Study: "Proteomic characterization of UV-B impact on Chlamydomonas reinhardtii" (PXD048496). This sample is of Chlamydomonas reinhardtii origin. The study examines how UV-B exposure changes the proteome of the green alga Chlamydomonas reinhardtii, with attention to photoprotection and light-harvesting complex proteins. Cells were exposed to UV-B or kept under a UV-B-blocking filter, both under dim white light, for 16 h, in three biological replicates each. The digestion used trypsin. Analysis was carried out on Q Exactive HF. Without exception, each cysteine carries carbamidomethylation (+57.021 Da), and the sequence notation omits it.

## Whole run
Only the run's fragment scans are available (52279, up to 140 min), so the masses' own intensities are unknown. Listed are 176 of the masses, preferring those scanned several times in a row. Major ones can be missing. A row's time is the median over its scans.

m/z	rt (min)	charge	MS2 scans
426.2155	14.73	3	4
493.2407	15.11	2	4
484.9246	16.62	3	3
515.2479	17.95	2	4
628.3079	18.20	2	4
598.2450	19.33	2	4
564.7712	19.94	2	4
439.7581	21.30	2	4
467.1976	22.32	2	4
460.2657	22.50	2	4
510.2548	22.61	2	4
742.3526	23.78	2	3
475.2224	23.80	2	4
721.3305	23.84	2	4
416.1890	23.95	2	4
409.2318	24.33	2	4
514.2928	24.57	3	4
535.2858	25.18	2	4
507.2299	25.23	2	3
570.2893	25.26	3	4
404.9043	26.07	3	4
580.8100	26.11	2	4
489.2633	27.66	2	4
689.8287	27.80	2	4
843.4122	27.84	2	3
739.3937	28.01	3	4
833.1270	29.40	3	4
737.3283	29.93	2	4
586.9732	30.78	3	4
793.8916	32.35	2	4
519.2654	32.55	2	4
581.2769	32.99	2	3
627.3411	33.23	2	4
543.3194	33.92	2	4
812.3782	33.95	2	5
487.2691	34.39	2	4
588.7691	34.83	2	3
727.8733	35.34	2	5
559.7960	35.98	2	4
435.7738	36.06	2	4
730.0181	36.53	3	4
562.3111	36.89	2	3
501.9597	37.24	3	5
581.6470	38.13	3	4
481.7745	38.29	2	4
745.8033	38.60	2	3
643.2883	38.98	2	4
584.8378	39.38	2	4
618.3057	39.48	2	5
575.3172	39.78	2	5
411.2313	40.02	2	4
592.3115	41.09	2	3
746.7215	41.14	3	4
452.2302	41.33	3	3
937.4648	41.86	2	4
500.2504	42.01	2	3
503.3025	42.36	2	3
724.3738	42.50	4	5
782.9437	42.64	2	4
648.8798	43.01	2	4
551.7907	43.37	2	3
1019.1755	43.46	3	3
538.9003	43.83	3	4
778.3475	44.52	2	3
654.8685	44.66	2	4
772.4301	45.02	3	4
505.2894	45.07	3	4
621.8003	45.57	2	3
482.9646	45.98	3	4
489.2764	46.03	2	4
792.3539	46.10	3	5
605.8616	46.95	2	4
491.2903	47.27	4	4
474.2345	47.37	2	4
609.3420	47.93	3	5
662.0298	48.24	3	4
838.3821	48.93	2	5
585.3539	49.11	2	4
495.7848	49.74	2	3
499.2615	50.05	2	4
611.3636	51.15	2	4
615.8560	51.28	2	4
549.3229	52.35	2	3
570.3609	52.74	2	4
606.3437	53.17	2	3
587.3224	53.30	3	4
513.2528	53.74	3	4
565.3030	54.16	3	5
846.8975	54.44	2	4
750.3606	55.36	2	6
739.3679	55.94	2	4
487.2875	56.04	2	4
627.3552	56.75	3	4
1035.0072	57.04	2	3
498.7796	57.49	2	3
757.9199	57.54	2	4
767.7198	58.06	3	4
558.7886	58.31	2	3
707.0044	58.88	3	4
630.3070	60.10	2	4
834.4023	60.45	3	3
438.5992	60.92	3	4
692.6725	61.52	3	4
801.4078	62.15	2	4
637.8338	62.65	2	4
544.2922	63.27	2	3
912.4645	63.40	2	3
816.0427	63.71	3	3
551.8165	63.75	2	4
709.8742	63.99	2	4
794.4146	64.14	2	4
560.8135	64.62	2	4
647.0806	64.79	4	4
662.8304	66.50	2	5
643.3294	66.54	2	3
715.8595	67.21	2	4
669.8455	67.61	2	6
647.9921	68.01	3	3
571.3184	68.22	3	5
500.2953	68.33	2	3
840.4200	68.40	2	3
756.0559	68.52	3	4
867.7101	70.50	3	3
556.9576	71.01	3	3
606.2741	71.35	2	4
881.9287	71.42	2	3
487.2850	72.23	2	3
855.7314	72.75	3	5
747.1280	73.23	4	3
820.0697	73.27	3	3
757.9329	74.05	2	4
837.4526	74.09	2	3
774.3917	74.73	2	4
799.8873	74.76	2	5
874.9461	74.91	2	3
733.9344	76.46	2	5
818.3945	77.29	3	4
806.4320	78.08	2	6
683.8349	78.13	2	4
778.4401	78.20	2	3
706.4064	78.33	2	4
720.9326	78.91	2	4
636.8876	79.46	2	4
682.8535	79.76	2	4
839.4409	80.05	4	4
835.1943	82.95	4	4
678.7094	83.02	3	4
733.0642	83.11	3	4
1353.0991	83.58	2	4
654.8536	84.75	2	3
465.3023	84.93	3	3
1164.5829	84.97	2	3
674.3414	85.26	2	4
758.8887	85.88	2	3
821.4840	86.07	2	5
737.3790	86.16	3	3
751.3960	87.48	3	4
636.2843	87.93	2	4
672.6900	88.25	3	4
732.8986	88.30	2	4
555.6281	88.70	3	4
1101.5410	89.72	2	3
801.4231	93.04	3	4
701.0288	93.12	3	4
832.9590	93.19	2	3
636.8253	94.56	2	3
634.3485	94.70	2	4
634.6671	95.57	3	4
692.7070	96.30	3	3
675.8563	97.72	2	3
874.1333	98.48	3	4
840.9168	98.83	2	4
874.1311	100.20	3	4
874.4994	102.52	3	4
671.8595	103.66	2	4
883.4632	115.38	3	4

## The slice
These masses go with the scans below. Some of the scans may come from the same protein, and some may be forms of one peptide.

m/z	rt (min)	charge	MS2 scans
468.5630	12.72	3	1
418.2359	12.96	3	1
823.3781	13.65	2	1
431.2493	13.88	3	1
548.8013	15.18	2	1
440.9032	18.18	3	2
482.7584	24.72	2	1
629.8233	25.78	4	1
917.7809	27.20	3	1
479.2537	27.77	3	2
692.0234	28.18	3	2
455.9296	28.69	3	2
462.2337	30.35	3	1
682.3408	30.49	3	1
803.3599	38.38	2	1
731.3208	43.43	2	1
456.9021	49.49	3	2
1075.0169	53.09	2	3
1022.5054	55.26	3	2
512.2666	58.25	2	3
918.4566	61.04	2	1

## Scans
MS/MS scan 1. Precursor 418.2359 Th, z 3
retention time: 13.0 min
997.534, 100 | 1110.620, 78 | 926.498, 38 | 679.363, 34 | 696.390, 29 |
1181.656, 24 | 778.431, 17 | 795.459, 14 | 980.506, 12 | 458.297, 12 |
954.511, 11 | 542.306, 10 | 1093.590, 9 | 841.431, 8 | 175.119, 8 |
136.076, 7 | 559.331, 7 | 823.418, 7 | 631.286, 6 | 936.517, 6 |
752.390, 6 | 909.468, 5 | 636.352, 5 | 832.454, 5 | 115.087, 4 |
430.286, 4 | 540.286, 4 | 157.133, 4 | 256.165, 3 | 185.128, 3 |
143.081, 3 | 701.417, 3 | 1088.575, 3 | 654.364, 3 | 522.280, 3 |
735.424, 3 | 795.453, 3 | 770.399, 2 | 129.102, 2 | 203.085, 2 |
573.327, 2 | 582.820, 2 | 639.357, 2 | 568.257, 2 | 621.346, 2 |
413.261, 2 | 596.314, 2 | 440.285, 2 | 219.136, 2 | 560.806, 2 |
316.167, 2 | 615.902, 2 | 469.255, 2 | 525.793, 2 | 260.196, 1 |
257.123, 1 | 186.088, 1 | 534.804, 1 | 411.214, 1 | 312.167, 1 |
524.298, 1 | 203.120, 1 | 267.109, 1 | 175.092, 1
Proposed peptide: AALAMVHEVRR
Confidence: 99%
Peaks accounted for:
ion	m/z
y1	175.119
y3	430.286
y4	559.331
y5	696.390
y6	795.459
y7	926.498
y8	997.534
y9	1110.620
y10	1181.656
b2	143.081
b3	256.165
b8	823.418
y3-NH3	413.261
y4-NH3	542.306
y5-NH3	679.363
y6-NH3	778.431
y7-NH3	909.468
y8-NH3	980.506
y9-NH3	1093.590
y10-NH3++	582.820
a2	115.087
int. AL-CO	157.133
int. AM-CO	175.092
int. AL	185.128
int. AM	203.085
int. HE	267.109
int. LAM	316.167
int. HEVR	522.280

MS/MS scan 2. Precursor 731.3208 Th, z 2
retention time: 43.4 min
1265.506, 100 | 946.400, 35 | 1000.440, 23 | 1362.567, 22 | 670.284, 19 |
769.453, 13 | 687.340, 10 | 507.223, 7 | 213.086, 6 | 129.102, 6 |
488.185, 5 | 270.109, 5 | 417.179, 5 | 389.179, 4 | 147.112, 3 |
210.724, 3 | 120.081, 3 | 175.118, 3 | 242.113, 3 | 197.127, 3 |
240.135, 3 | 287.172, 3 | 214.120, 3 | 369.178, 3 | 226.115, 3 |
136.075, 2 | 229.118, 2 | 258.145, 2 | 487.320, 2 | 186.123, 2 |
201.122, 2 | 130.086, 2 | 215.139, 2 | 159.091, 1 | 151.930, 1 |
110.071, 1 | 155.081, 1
Proposed peptide: VPDGFFEYCAEK
Confidence: 99%
Peaks accounted for:
ion	m/z
y1	147.112
y4	507.223
y5	670.284
y7	946.400
y10	1265.506
y11	1362.567
b2	197.127
b4	369.178
y1-H2O	129.102
y1-NH3	130.086
y2-H2O	258.145
int. PD	213.086
int. PDG	270.109
int. PDGF	417.179
imm(F)	120.081
imm(Y)	136.075

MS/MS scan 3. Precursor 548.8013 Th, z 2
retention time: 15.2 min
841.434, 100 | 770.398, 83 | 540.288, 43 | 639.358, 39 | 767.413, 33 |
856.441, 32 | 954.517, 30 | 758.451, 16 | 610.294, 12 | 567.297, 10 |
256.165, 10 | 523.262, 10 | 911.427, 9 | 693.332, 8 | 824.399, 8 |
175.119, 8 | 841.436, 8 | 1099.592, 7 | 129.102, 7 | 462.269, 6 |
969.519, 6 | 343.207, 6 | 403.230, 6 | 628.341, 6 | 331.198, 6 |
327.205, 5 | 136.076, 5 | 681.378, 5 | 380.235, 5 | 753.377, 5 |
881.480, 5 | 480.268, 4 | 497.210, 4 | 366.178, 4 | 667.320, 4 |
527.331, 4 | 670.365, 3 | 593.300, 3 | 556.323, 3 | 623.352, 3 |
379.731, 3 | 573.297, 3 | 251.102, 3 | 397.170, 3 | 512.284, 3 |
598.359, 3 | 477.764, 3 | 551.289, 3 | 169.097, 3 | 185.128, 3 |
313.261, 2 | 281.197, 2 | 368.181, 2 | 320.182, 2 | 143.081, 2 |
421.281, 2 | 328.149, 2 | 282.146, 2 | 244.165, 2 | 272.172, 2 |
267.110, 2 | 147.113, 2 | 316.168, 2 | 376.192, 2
Against scan 1, this peptide measures about 156.10 Da lighter. Recurring here: scan 1's b2, b3 and y1. Shifted by that mass: that scan's y4 to 403.230 (y3 here), y5 to 540.288 (y4 here), y6 to 639.358 (y5 here), y7 to 770.398 (y6 here), y8 to 841.434 (y7 here).
Proposed peptide: AALAMVHEVR
Confidence: 99%
Peaks accounted for:
ion	m/z
y1	175.119
y3	403.230
y4	540.288
y5	639.358
y5++	320.182
y6	770.398
y7	841.434
y8	954.517
y8++	477.764
b2	143.081
b3	256.165
b4	327.205
y4-NH3	523.262
y6-NH3	753.377
int. AL	185.128
int. HE	267.110
int. LAM	316.168
int. VHE	366.178

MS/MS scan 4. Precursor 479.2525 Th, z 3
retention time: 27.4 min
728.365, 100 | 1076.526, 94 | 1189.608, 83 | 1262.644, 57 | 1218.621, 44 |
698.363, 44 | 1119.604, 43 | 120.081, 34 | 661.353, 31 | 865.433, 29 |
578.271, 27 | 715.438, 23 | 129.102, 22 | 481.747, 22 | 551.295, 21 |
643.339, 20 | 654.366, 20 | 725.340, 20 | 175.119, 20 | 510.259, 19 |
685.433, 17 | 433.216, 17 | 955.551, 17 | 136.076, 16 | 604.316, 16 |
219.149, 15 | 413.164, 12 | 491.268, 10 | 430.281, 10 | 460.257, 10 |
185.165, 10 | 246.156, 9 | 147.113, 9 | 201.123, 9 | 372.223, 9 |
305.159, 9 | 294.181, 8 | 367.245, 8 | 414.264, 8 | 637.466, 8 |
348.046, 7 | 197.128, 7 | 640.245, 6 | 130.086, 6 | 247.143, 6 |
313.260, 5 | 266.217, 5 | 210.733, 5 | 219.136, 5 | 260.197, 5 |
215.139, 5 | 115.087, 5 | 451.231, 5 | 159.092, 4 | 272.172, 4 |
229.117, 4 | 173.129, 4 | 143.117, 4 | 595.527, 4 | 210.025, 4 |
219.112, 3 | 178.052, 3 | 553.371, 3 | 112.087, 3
Proposed peptide: FVIGGPHGD[-18.0106]AGLTGR
Confidence: 65%
Close rivals: FVIGGPHGDAGLT[-18.0106]GR (15%)
Localization is not certain.
Peaks accounted for (first sequence):
ion	m/z
y1	175.119
y8	728.365
y9	865.433
y9++	433.216
y10++	481.747
y11++	510.259
y12	1076.526
y13	1189.608
b2	247.143
a2	219.149
imm(R-NH3)	112.087
imm(F)	120.081

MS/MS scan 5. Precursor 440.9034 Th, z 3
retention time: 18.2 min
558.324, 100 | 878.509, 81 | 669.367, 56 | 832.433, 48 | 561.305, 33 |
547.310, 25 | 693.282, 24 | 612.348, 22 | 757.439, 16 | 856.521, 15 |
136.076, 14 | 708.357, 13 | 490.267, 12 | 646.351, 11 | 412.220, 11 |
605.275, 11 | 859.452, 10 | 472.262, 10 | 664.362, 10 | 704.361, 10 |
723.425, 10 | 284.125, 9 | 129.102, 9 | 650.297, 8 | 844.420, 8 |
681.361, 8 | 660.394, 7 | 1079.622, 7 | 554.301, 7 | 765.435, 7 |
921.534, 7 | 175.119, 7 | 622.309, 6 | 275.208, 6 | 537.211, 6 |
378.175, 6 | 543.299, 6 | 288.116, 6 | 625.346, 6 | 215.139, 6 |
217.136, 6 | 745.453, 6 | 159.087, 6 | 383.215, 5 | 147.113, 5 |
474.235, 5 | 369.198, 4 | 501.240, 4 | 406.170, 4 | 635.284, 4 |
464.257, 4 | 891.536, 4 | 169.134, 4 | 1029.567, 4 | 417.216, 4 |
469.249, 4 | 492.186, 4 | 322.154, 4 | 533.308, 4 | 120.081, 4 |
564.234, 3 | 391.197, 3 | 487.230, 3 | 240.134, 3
Proposed peptide: AAALERGYDLNK
Confidence: 55%
Close rivals: IMGANYIPGEKK (10%)
The fragments do not clearly separate these candidates.
Peaks accounted for (first sequence):
ion	m/z
y1	147.113
y9++	554.301
b6	612.348
b7	669.367
b8	832.433
b9++	474.235
y1-H2O	129.102
imm(Y)	136.076

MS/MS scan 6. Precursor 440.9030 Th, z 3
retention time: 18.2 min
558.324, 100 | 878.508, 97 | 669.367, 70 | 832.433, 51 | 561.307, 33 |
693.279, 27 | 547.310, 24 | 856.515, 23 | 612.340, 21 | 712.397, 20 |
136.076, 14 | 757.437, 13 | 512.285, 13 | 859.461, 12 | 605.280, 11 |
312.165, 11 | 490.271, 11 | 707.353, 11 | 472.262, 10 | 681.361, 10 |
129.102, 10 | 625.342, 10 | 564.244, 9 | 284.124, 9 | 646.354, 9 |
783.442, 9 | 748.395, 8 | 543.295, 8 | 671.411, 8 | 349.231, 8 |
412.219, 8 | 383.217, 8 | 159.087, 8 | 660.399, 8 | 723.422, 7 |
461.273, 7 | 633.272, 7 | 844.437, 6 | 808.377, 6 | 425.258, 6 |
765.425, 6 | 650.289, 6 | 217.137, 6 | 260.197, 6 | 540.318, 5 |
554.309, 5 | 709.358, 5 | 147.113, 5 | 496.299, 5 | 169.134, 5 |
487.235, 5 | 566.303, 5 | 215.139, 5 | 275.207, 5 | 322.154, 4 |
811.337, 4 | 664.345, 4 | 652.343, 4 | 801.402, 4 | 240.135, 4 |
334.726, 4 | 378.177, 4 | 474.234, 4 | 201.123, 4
Proposed peptide: IMGANYIPGEKK
Confidence: 80%
Close rivals: AAALERGYDLNK (15%)
The fragments do not clearly separate these candidates.
Peaks accounted for (first sequence):
ion	m/z
y1	147.113
y2	275.207
y4	461.273
y5	558.324
y6	671.411
b5	487.235
b6	650.289
y1-H2O	129.102
y5-H2O	540.318
b6-NH3	633.272
a2	217.137
imm(Y)	136.076

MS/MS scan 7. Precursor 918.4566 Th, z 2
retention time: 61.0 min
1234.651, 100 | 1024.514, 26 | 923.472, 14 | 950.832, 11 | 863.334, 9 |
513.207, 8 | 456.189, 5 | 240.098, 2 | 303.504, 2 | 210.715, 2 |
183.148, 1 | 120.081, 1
Proposed peptide: [-17.0265]-QQFSGAPLTATYHYLR
Confidence: 90%
Peaks accounted for:
ion	m/z
y7	923.472
y8	1024.514
y10	1234.651
b2	240.098
b4-H2O	456.189
b5-H2O	513.207
imm(F)	120.081

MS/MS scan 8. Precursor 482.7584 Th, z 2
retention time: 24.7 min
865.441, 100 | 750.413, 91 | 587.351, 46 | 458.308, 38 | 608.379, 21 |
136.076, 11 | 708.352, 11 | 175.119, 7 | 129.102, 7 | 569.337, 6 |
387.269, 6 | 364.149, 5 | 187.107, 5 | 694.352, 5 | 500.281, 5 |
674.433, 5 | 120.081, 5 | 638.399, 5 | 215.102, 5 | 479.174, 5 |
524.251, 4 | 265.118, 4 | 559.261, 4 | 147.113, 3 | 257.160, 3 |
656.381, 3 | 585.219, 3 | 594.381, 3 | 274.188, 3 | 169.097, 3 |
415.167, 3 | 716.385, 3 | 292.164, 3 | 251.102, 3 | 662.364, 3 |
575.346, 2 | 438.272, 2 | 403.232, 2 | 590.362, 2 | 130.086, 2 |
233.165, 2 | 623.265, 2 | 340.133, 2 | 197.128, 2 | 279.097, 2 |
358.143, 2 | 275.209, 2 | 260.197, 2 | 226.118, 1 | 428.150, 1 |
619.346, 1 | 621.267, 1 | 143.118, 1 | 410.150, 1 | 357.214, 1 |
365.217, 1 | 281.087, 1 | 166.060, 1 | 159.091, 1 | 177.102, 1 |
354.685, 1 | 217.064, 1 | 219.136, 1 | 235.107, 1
Proposed peptide: VDYEAIVR
Confidence: 99%
Peaks accounted for:
ion	m/z
y1	175.119
y2	274.188
y3	387.269
y4	458.308
y5	587.351
y6	750.413
y7	865.441
b2	215.102
y2-NH3	257.160
y5-H2O	569.337
a2	187.107
int. DY-CO	251.102
int. DY	279.097
int. YEA	364.149
int. DYEA	479.174
imm(Y)	136.076

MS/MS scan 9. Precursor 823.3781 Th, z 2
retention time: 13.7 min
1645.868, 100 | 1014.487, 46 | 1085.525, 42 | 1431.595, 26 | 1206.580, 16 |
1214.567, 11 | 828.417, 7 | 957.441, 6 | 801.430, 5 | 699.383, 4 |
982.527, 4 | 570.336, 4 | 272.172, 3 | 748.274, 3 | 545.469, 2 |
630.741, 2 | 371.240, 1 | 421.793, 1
Proposed peptide: LTGCEAGEEEGAAVPR
Confidence: 99%
Peaks accounted for:
ion	m/z
y2	272.172
y3	371.240
y6	570.336
y7	699.383
y8	828.417
y10	1014.487
y11	1085.525
y12	1214.567

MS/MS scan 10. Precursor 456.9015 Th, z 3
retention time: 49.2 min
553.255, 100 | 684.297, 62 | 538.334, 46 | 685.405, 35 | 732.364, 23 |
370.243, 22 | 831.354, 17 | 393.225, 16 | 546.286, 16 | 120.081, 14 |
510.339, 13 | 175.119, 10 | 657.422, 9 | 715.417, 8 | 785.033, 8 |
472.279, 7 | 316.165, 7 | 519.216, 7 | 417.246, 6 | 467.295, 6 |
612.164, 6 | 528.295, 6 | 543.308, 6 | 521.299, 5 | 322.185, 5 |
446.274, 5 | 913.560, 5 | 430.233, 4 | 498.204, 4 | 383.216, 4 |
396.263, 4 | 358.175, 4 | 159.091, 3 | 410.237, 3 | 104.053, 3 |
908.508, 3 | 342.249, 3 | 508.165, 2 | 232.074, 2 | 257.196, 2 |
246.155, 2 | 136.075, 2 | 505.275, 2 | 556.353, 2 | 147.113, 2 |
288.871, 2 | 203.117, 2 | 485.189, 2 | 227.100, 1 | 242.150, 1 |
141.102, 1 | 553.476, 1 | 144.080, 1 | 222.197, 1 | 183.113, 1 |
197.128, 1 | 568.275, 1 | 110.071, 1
Proposed peptide: KGIAPAFMCAFR
Confidence: 99%
Peaks accounted for:
ion	m/z
y1	175.119
y2	322.185
y3	393.225
y4	553.255
y5	684.297
y6	831.354
b4	370.243
b5	467.295
b6	538.334
b7	685.405
b3-H2O++	141.102
b6-NH3	521.299
a4	342.249
a6	510.339
int. CA	232.074
int. GIA	242.150
int. PAF	316.165
imm(M)	104.053
imm(F)	120.081

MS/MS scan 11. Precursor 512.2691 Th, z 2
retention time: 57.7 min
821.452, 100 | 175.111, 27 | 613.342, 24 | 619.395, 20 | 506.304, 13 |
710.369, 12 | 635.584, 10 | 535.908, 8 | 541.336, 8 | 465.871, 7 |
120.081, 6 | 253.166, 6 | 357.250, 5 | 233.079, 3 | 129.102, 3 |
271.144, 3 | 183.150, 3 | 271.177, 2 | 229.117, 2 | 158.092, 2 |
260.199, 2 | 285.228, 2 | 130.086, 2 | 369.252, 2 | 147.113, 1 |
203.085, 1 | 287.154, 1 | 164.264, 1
Proposed peptide: AMSDLFALR
Confidence: 90%
Peaks accounted for:
ion	m/z
y4	506.304
y5	619.395
y7	821.452
b2	203.085
y1-NH3	158.092
y2-NH3	271.177
int. DL	229.117
imm(F)	120.081

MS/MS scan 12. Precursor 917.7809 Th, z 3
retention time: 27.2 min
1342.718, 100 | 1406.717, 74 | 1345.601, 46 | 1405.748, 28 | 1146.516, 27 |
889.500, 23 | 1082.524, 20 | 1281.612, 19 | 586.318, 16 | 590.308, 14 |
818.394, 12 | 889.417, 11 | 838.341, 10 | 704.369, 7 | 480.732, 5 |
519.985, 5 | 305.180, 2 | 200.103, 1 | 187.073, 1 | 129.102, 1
Proposed peptide: LRGESM[+15.9949]QAAADAQPSSM[+15.9949]VSVIGLDSAK
Confidence: 90%
Peaks accounted for:
ion	m/z
y3	305.180
y6	590.308
y9	889.500
y14	1406.717
b7	818.394
b8	889.417
b9++	480.732
b11	1146.516
b13	1345.601
y1-H2O	129.102
y14-CH4SO	1342.718
b11-CH4SO	1082.524
b13-CH4SO	1281.612
int. QA	200.103

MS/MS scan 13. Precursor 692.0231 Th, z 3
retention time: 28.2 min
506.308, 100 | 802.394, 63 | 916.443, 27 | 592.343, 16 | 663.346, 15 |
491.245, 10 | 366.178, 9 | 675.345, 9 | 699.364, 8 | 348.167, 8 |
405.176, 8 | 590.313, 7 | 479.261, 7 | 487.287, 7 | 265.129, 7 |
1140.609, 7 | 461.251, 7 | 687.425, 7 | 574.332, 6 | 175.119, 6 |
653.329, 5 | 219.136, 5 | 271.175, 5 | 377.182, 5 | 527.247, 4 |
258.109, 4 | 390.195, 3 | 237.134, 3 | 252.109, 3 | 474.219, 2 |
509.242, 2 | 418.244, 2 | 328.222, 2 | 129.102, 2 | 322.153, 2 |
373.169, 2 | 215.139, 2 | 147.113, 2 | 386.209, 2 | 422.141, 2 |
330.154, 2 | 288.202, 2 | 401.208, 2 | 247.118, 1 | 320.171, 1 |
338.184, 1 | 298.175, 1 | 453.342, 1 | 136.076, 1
Proposed peptide: [+27.9949]-VHTILISTQHNPDVTNEK
Confidence: 90%
Peaks accounted for:
ion	m/z
y1	147.113
y3	390.195
y4	491.245
y5	590.313
y7	802.394
y8	916.443
y9++	527.247
b2	265.129
b3	366.178
b4	479.261
b5	592.343
y1-H2O	129.102
y3-NH3	373.169
y4-NH3	474.219
b2-H2O	247.118
b3-H2O	348.167
b4-H2O	461.251
b5-H2O	574.332
b6-H2O	687.425
b10-H2O	1140.609
a2	237.134
a3	338.184
int. TI	215.139
int. HN	252.109
int. TIL	328.222

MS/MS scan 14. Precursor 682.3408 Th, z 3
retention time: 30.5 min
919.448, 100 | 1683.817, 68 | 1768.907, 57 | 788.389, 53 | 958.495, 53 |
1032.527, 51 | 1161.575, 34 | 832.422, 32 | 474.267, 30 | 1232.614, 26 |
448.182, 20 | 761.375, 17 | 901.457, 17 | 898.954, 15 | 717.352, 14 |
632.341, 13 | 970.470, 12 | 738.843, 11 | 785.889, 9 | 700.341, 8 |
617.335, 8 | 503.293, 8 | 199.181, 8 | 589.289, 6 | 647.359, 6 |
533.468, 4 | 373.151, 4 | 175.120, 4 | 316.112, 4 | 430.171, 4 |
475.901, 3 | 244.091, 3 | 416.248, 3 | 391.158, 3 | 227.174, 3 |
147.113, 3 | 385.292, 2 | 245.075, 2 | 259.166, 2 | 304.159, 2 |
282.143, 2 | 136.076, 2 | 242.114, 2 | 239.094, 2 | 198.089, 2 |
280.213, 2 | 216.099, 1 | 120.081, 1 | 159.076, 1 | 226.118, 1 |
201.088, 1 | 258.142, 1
Proposed peptide: LLQDVDEAELSAEEAKER
Confidence: 99%
Peaks accounted for:
ion	m/z
y1	175.120
y2	304.159
y4	503.293
y5	632.341
y6	761.375
y7	832.422
y8	919.448
y9	1032.527
y10	1161.575
y11	1232.614
y13++	738.843
y14++	788.389
b2	227.174
a2	199.181
int. SA	159.076
int. EA	201.088
int. QD-CO	216.099
int. QD	244.091
int. DE	245.075
int. DEA	316.112

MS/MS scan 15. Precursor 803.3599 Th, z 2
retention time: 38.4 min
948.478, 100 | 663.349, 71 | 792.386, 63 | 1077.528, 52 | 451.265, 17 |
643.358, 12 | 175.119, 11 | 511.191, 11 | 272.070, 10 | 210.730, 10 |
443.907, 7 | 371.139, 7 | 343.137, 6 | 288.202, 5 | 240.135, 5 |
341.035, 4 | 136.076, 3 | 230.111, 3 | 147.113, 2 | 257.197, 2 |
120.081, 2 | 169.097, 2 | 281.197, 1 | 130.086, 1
Proposed peptide: [-17.0265]-QCVGTEGVEPDYIR
Confidence: 90%
Peaks accounted for:
ion	m/z
y1	175.119
y2	288.202
y3	451.265
y5	663.349
y6	792.386
y8	948.478
y9	1077.528
b2	272.070
b3	371.139
b5-H2O	511.191
a3	343.137
imm(Y)	136.076

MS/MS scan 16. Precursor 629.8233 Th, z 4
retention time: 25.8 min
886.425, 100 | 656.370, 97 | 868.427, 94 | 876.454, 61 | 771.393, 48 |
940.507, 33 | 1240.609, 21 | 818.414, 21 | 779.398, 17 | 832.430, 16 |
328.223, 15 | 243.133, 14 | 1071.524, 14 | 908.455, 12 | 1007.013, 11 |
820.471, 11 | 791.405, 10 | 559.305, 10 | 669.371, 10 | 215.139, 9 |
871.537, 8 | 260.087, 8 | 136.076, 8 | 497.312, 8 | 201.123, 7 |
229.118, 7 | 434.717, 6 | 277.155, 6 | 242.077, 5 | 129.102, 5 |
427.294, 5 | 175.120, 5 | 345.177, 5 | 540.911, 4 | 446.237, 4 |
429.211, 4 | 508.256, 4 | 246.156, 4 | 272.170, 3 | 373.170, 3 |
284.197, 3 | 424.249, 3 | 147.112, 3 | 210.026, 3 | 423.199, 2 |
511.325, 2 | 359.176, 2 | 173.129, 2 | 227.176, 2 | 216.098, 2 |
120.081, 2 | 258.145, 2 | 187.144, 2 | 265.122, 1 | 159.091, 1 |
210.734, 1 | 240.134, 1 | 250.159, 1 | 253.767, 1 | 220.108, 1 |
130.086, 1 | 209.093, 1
Proposed peptide: unassigned
A peptide near this m/z would explain some peaks: GSDLDDPLAEAR, 2+, precursor 629.80. Ions: y1 175.120, y2 246.156, b3 260.087, b4 373.170, y4 446.237, y6 656.370, y8 886.425

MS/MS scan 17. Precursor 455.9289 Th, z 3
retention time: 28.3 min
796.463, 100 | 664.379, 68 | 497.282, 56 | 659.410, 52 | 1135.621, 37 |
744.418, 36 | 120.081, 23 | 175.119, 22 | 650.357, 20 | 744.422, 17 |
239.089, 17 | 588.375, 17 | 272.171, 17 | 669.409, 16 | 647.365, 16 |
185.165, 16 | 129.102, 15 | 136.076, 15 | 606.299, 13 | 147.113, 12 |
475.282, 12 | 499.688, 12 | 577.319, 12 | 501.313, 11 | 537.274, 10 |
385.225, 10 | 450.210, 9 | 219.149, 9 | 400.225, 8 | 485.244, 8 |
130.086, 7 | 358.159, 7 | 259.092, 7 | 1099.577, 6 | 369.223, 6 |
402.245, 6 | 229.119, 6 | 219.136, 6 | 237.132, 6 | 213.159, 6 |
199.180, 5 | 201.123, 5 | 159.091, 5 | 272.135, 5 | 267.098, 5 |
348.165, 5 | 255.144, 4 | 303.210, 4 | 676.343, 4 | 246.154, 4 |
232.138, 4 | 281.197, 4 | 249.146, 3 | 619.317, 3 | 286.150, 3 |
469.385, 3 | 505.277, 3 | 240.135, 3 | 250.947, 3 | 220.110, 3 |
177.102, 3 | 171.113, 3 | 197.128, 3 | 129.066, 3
Proposed peptide: LVEEVHALSAGLK
Confidence: 99%
Peaks accounted for:
ion	m/z
y1	147.113
y5	475.282
y6	588.375
y7	659.410
y8	796.463
y11++	577.319
b2	213.159
y1-H2O	129.102
y1-NH3	130.086
y11-H2O	1135.621
a2	185.165
int. VEE	358.159

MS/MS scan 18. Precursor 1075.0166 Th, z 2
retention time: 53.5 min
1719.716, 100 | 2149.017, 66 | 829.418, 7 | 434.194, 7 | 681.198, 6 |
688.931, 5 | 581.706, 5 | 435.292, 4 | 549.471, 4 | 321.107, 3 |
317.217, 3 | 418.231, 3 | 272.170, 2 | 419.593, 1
Proposed peptide: [+27.9949]-EYLLEEEQRGGEEEIVAK
Confidence: 40%
Peaks accounted for:
ion	m/z
y3	317.217
b2	321.107
b3	434.194
b14	1719.716
precursor	2149.017

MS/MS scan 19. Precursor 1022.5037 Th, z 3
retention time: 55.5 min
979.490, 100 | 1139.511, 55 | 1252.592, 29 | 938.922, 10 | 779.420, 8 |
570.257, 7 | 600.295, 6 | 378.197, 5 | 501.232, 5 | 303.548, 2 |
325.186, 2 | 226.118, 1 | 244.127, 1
Proposed peptide: AATEQVGQDKPVQIANYLCPGNYAVSGSK
Confidence: 90%
Peaks accounted for:
ion	m/z
y4	378.197
y10	979.490
y11	1139.511
y11++	570.257
y12	1252.592
b3	244.127
b5	501.232
b6	600.295
b3-H2O	226.118
int. PVQ	325.186

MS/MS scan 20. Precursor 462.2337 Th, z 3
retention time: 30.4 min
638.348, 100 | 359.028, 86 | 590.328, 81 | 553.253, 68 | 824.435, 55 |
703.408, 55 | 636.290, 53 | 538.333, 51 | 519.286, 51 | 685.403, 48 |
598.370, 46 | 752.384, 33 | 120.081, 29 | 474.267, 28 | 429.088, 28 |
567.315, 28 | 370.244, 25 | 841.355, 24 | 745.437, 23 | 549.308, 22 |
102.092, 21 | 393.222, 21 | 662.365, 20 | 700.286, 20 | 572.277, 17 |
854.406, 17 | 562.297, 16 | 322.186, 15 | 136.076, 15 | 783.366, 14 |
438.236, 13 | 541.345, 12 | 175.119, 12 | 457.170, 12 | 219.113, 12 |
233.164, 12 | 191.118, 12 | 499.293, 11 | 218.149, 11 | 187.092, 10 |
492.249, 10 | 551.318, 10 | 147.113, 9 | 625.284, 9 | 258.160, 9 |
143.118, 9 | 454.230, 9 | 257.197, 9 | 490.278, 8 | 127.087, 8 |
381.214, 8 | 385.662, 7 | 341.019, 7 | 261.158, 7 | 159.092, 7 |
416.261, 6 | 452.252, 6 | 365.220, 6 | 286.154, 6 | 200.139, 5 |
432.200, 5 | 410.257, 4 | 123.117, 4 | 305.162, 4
Against scan 10, this peptide measures about 16.00 Da heavier. Recurring here: scan 10's b4, b6, b7, y1, y2, y3 and y4. Moved by the same mass: scan 10's y5 to 700.286.
Proposed peptide: KGIAPAFM[+15.9949]CAFR
Confidence: 99%
Peaks accounted for:
ion	m/z
y1	175.119
y2	322.186
y3	393.222
y4	553.253
y5	700.286
b4	370.244
b6	538.333
b7	685.403
y2-NH3	305.162
y5-CH4SO	636.290
b6-NH3++	261.158
imm(F)	120.081
Probable second peptide in the scan: VWSLGYAK, 2+, precursor 462.25. Ions: y1 147.113, y2 218.149, b2 286.154, y3 381.214, y4 438.236, y5 551.318, y6 638.348

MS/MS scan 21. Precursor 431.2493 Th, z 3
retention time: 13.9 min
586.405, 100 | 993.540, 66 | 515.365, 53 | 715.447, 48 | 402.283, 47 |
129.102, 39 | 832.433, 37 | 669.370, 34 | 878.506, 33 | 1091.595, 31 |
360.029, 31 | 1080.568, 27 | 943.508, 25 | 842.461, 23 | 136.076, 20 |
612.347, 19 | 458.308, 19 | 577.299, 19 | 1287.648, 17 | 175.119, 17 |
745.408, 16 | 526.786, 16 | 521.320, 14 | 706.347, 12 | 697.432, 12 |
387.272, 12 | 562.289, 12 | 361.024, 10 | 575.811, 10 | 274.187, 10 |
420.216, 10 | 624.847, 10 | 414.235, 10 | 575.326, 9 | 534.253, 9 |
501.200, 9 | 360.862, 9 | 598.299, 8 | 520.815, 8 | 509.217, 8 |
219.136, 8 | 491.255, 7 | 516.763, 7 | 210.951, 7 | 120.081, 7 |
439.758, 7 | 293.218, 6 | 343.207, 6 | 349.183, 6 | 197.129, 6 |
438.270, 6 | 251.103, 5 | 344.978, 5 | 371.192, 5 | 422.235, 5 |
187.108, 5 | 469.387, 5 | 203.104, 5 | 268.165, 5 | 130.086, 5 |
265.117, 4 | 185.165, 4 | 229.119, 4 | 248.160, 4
Proposed peptide: AKVDYEAIVRK
Confidence: 99%
Peaks accounted for:
ion	m/z
y3	402.283
y4	515.365
y5	586.405
y6	715.447
y7	878.506
y7++	439.758
y8	993.540
b4	414.235
b5	577.299
b6	706.347
y1-H2O	129.102
y1-NH3	130.086
y6-H2O	697.432
imm(Y)	136.076

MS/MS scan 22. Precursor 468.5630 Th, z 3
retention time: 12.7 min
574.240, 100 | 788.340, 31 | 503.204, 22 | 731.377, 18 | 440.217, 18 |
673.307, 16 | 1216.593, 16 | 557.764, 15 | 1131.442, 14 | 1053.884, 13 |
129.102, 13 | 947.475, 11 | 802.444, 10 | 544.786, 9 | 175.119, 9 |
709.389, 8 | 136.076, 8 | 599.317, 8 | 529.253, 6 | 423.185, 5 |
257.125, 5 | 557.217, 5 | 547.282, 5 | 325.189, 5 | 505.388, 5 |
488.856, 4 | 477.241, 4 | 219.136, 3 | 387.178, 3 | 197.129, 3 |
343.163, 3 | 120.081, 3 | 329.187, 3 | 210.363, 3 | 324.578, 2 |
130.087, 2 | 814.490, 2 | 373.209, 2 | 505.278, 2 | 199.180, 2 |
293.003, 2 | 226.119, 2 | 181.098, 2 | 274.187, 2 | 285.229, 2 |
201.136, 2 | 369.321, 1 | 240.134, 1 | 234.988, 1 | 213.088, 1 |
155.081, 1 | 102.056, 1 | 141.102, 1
Proposed peptide: YKPVQDVAD[-18.0106]ACR
Confidence: 40%
Peaks accounted for:
ion	m/z
y1	175.119
y4	503.204
y5	574.240
y6	673.307
y7	788.340
b6	731.377
y5-NH3	557.217
b5-NH3	599.317
int. PV	197.129
int. PVQ	325.189
int. VQD	343.163
int. PVQD	440.217
imm(Y)	136.076

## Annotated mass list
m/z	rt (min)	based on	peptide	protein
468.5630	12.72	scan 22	YKPVQDVAD[-18.0106]ACR (only a guess)	H(+)-exporting diphosphatase (A8J0B0), if the peptide is right
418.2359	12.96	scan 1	AALAMVHEVRR	H(+)-exporting diphosphatase (A8J0B0)
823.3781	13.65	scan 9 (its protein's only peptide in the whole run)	LTGCEAGEEEGAAVPR	EF-hand domain-containing protein (A0A2K3DMN5) (rests on one peptide)
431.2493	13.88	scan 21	AKVDYEAIVRK	METM
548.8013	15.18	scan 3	AALAMVHEVR	H(+)-exporting diphosphatase (A8J0B0)
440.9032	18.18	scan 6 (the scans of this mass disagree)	IMGANYIPGEKK (uncertain)	Elongation factor Tu, chloroplastic (A8JHX9), if the peptide is right
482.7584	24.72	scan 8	VDYEAIVR	METM
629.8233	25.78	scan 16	unknown	-
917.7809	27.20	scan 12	LRGESM[+15.9949]QAAADAQPSSM[+15.9949]VSVIGLDSAK	Malonyl-CoA:ACP transacylase (MAT) domain-containing protein (A0A2K3CY26)
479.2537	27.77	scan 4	FVIGGPHGD[-18.0106]AGLTGR (uncertain)	METM, if the peptide is right
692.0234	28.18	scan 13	[+27.9949]-VHTILISTQHNPDVTNEK	METM
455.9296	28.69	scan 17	LVEEVHALSAGLK	Acyl-coenzyme A oxidase (A0A2K3DRX6)
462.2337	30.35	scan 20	KGIAPAFM[+15.9949]CAFR	H(+)-exporting diphosphatase (A8J0B0)
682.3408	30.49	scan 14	LLQDVDEAELSAEEAKER	Uncharacterized protein (A0A2K3D1T9)
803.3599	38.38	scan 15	[-17.0265]-QCVGTEGVEPDYIR	Uncharacterized protein (A0A2K3D1T9)
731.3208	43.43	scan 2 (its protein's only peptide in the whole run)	VPDGFFEYCAEK	GMP synthase [glutamine-hydrolyzing] (Q84UB2) (rests on one peptide)
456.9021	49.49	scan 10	KGIAPAFMCAFR	H(+)-exporting diphosphatase (A8J0B0)
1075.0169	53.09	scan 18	[+27.9949]-EYLLEEEQRGGEEEIVAK (only a guess)	H(+)-exporting diphosphatase (A8J0B0), if the peptide is right
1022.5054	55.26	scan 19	AATEQVGQDKPVQIANYLCPGNYAVSGSK	Malonyl-CoA:ACP transacylase (MAT) domain-containing protein (A0A2K3CY26)
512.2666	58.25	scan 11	AMSDLFALR	Acyl-coenzyme A oxidase (A0A2K3DRX6)
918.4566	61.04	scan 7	[-17.0265]-QQFSGAPLTATYHYLR	Acyl-coenzyme A oxidase (A0A2K3DRX6)

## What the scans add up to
- Scans 1, 3, 10 and 20: 3 peptides of H(+)-exporting diphosphatase (CHLRE_09g394436v5, A8J0B0). These scans cover residues 159-170 and 591-601 of its 763 residues. Scans 18 and 22 may belong here too.
- Scans 7, 11 and 17: 3 peptides of Acyl-coenzyme A oxidase (CHLRE_05g232002v5, A0A2K3DRX6). These scans cover residues 413-425, 488-503 and 604-612 of its 693 residues.
- Scans 8, 13 and 21: 3 peptides of S-adenosylmethionine synthase (METM, A8HYU5). These scans cover residues 64-74 and 191-208 of its 390 residues. Scan 4 may belong here too.
- Scans 12 and 19: 2 peptides of Malonyl-CoA:ACP transacylase (MAT) domain-containing protein (CHLRE_14g621650v5, A0A2K3CY26). These scans cover residues 162-188 and 195-223 of its 349 residues.
- Scans 14 and 15: 2 peptides of Uncharacterized protein (CHLRE_12g494100v5, A0A2K3D1T9). These scans cover residues 479-496 and 795-808 of its 1321 residues.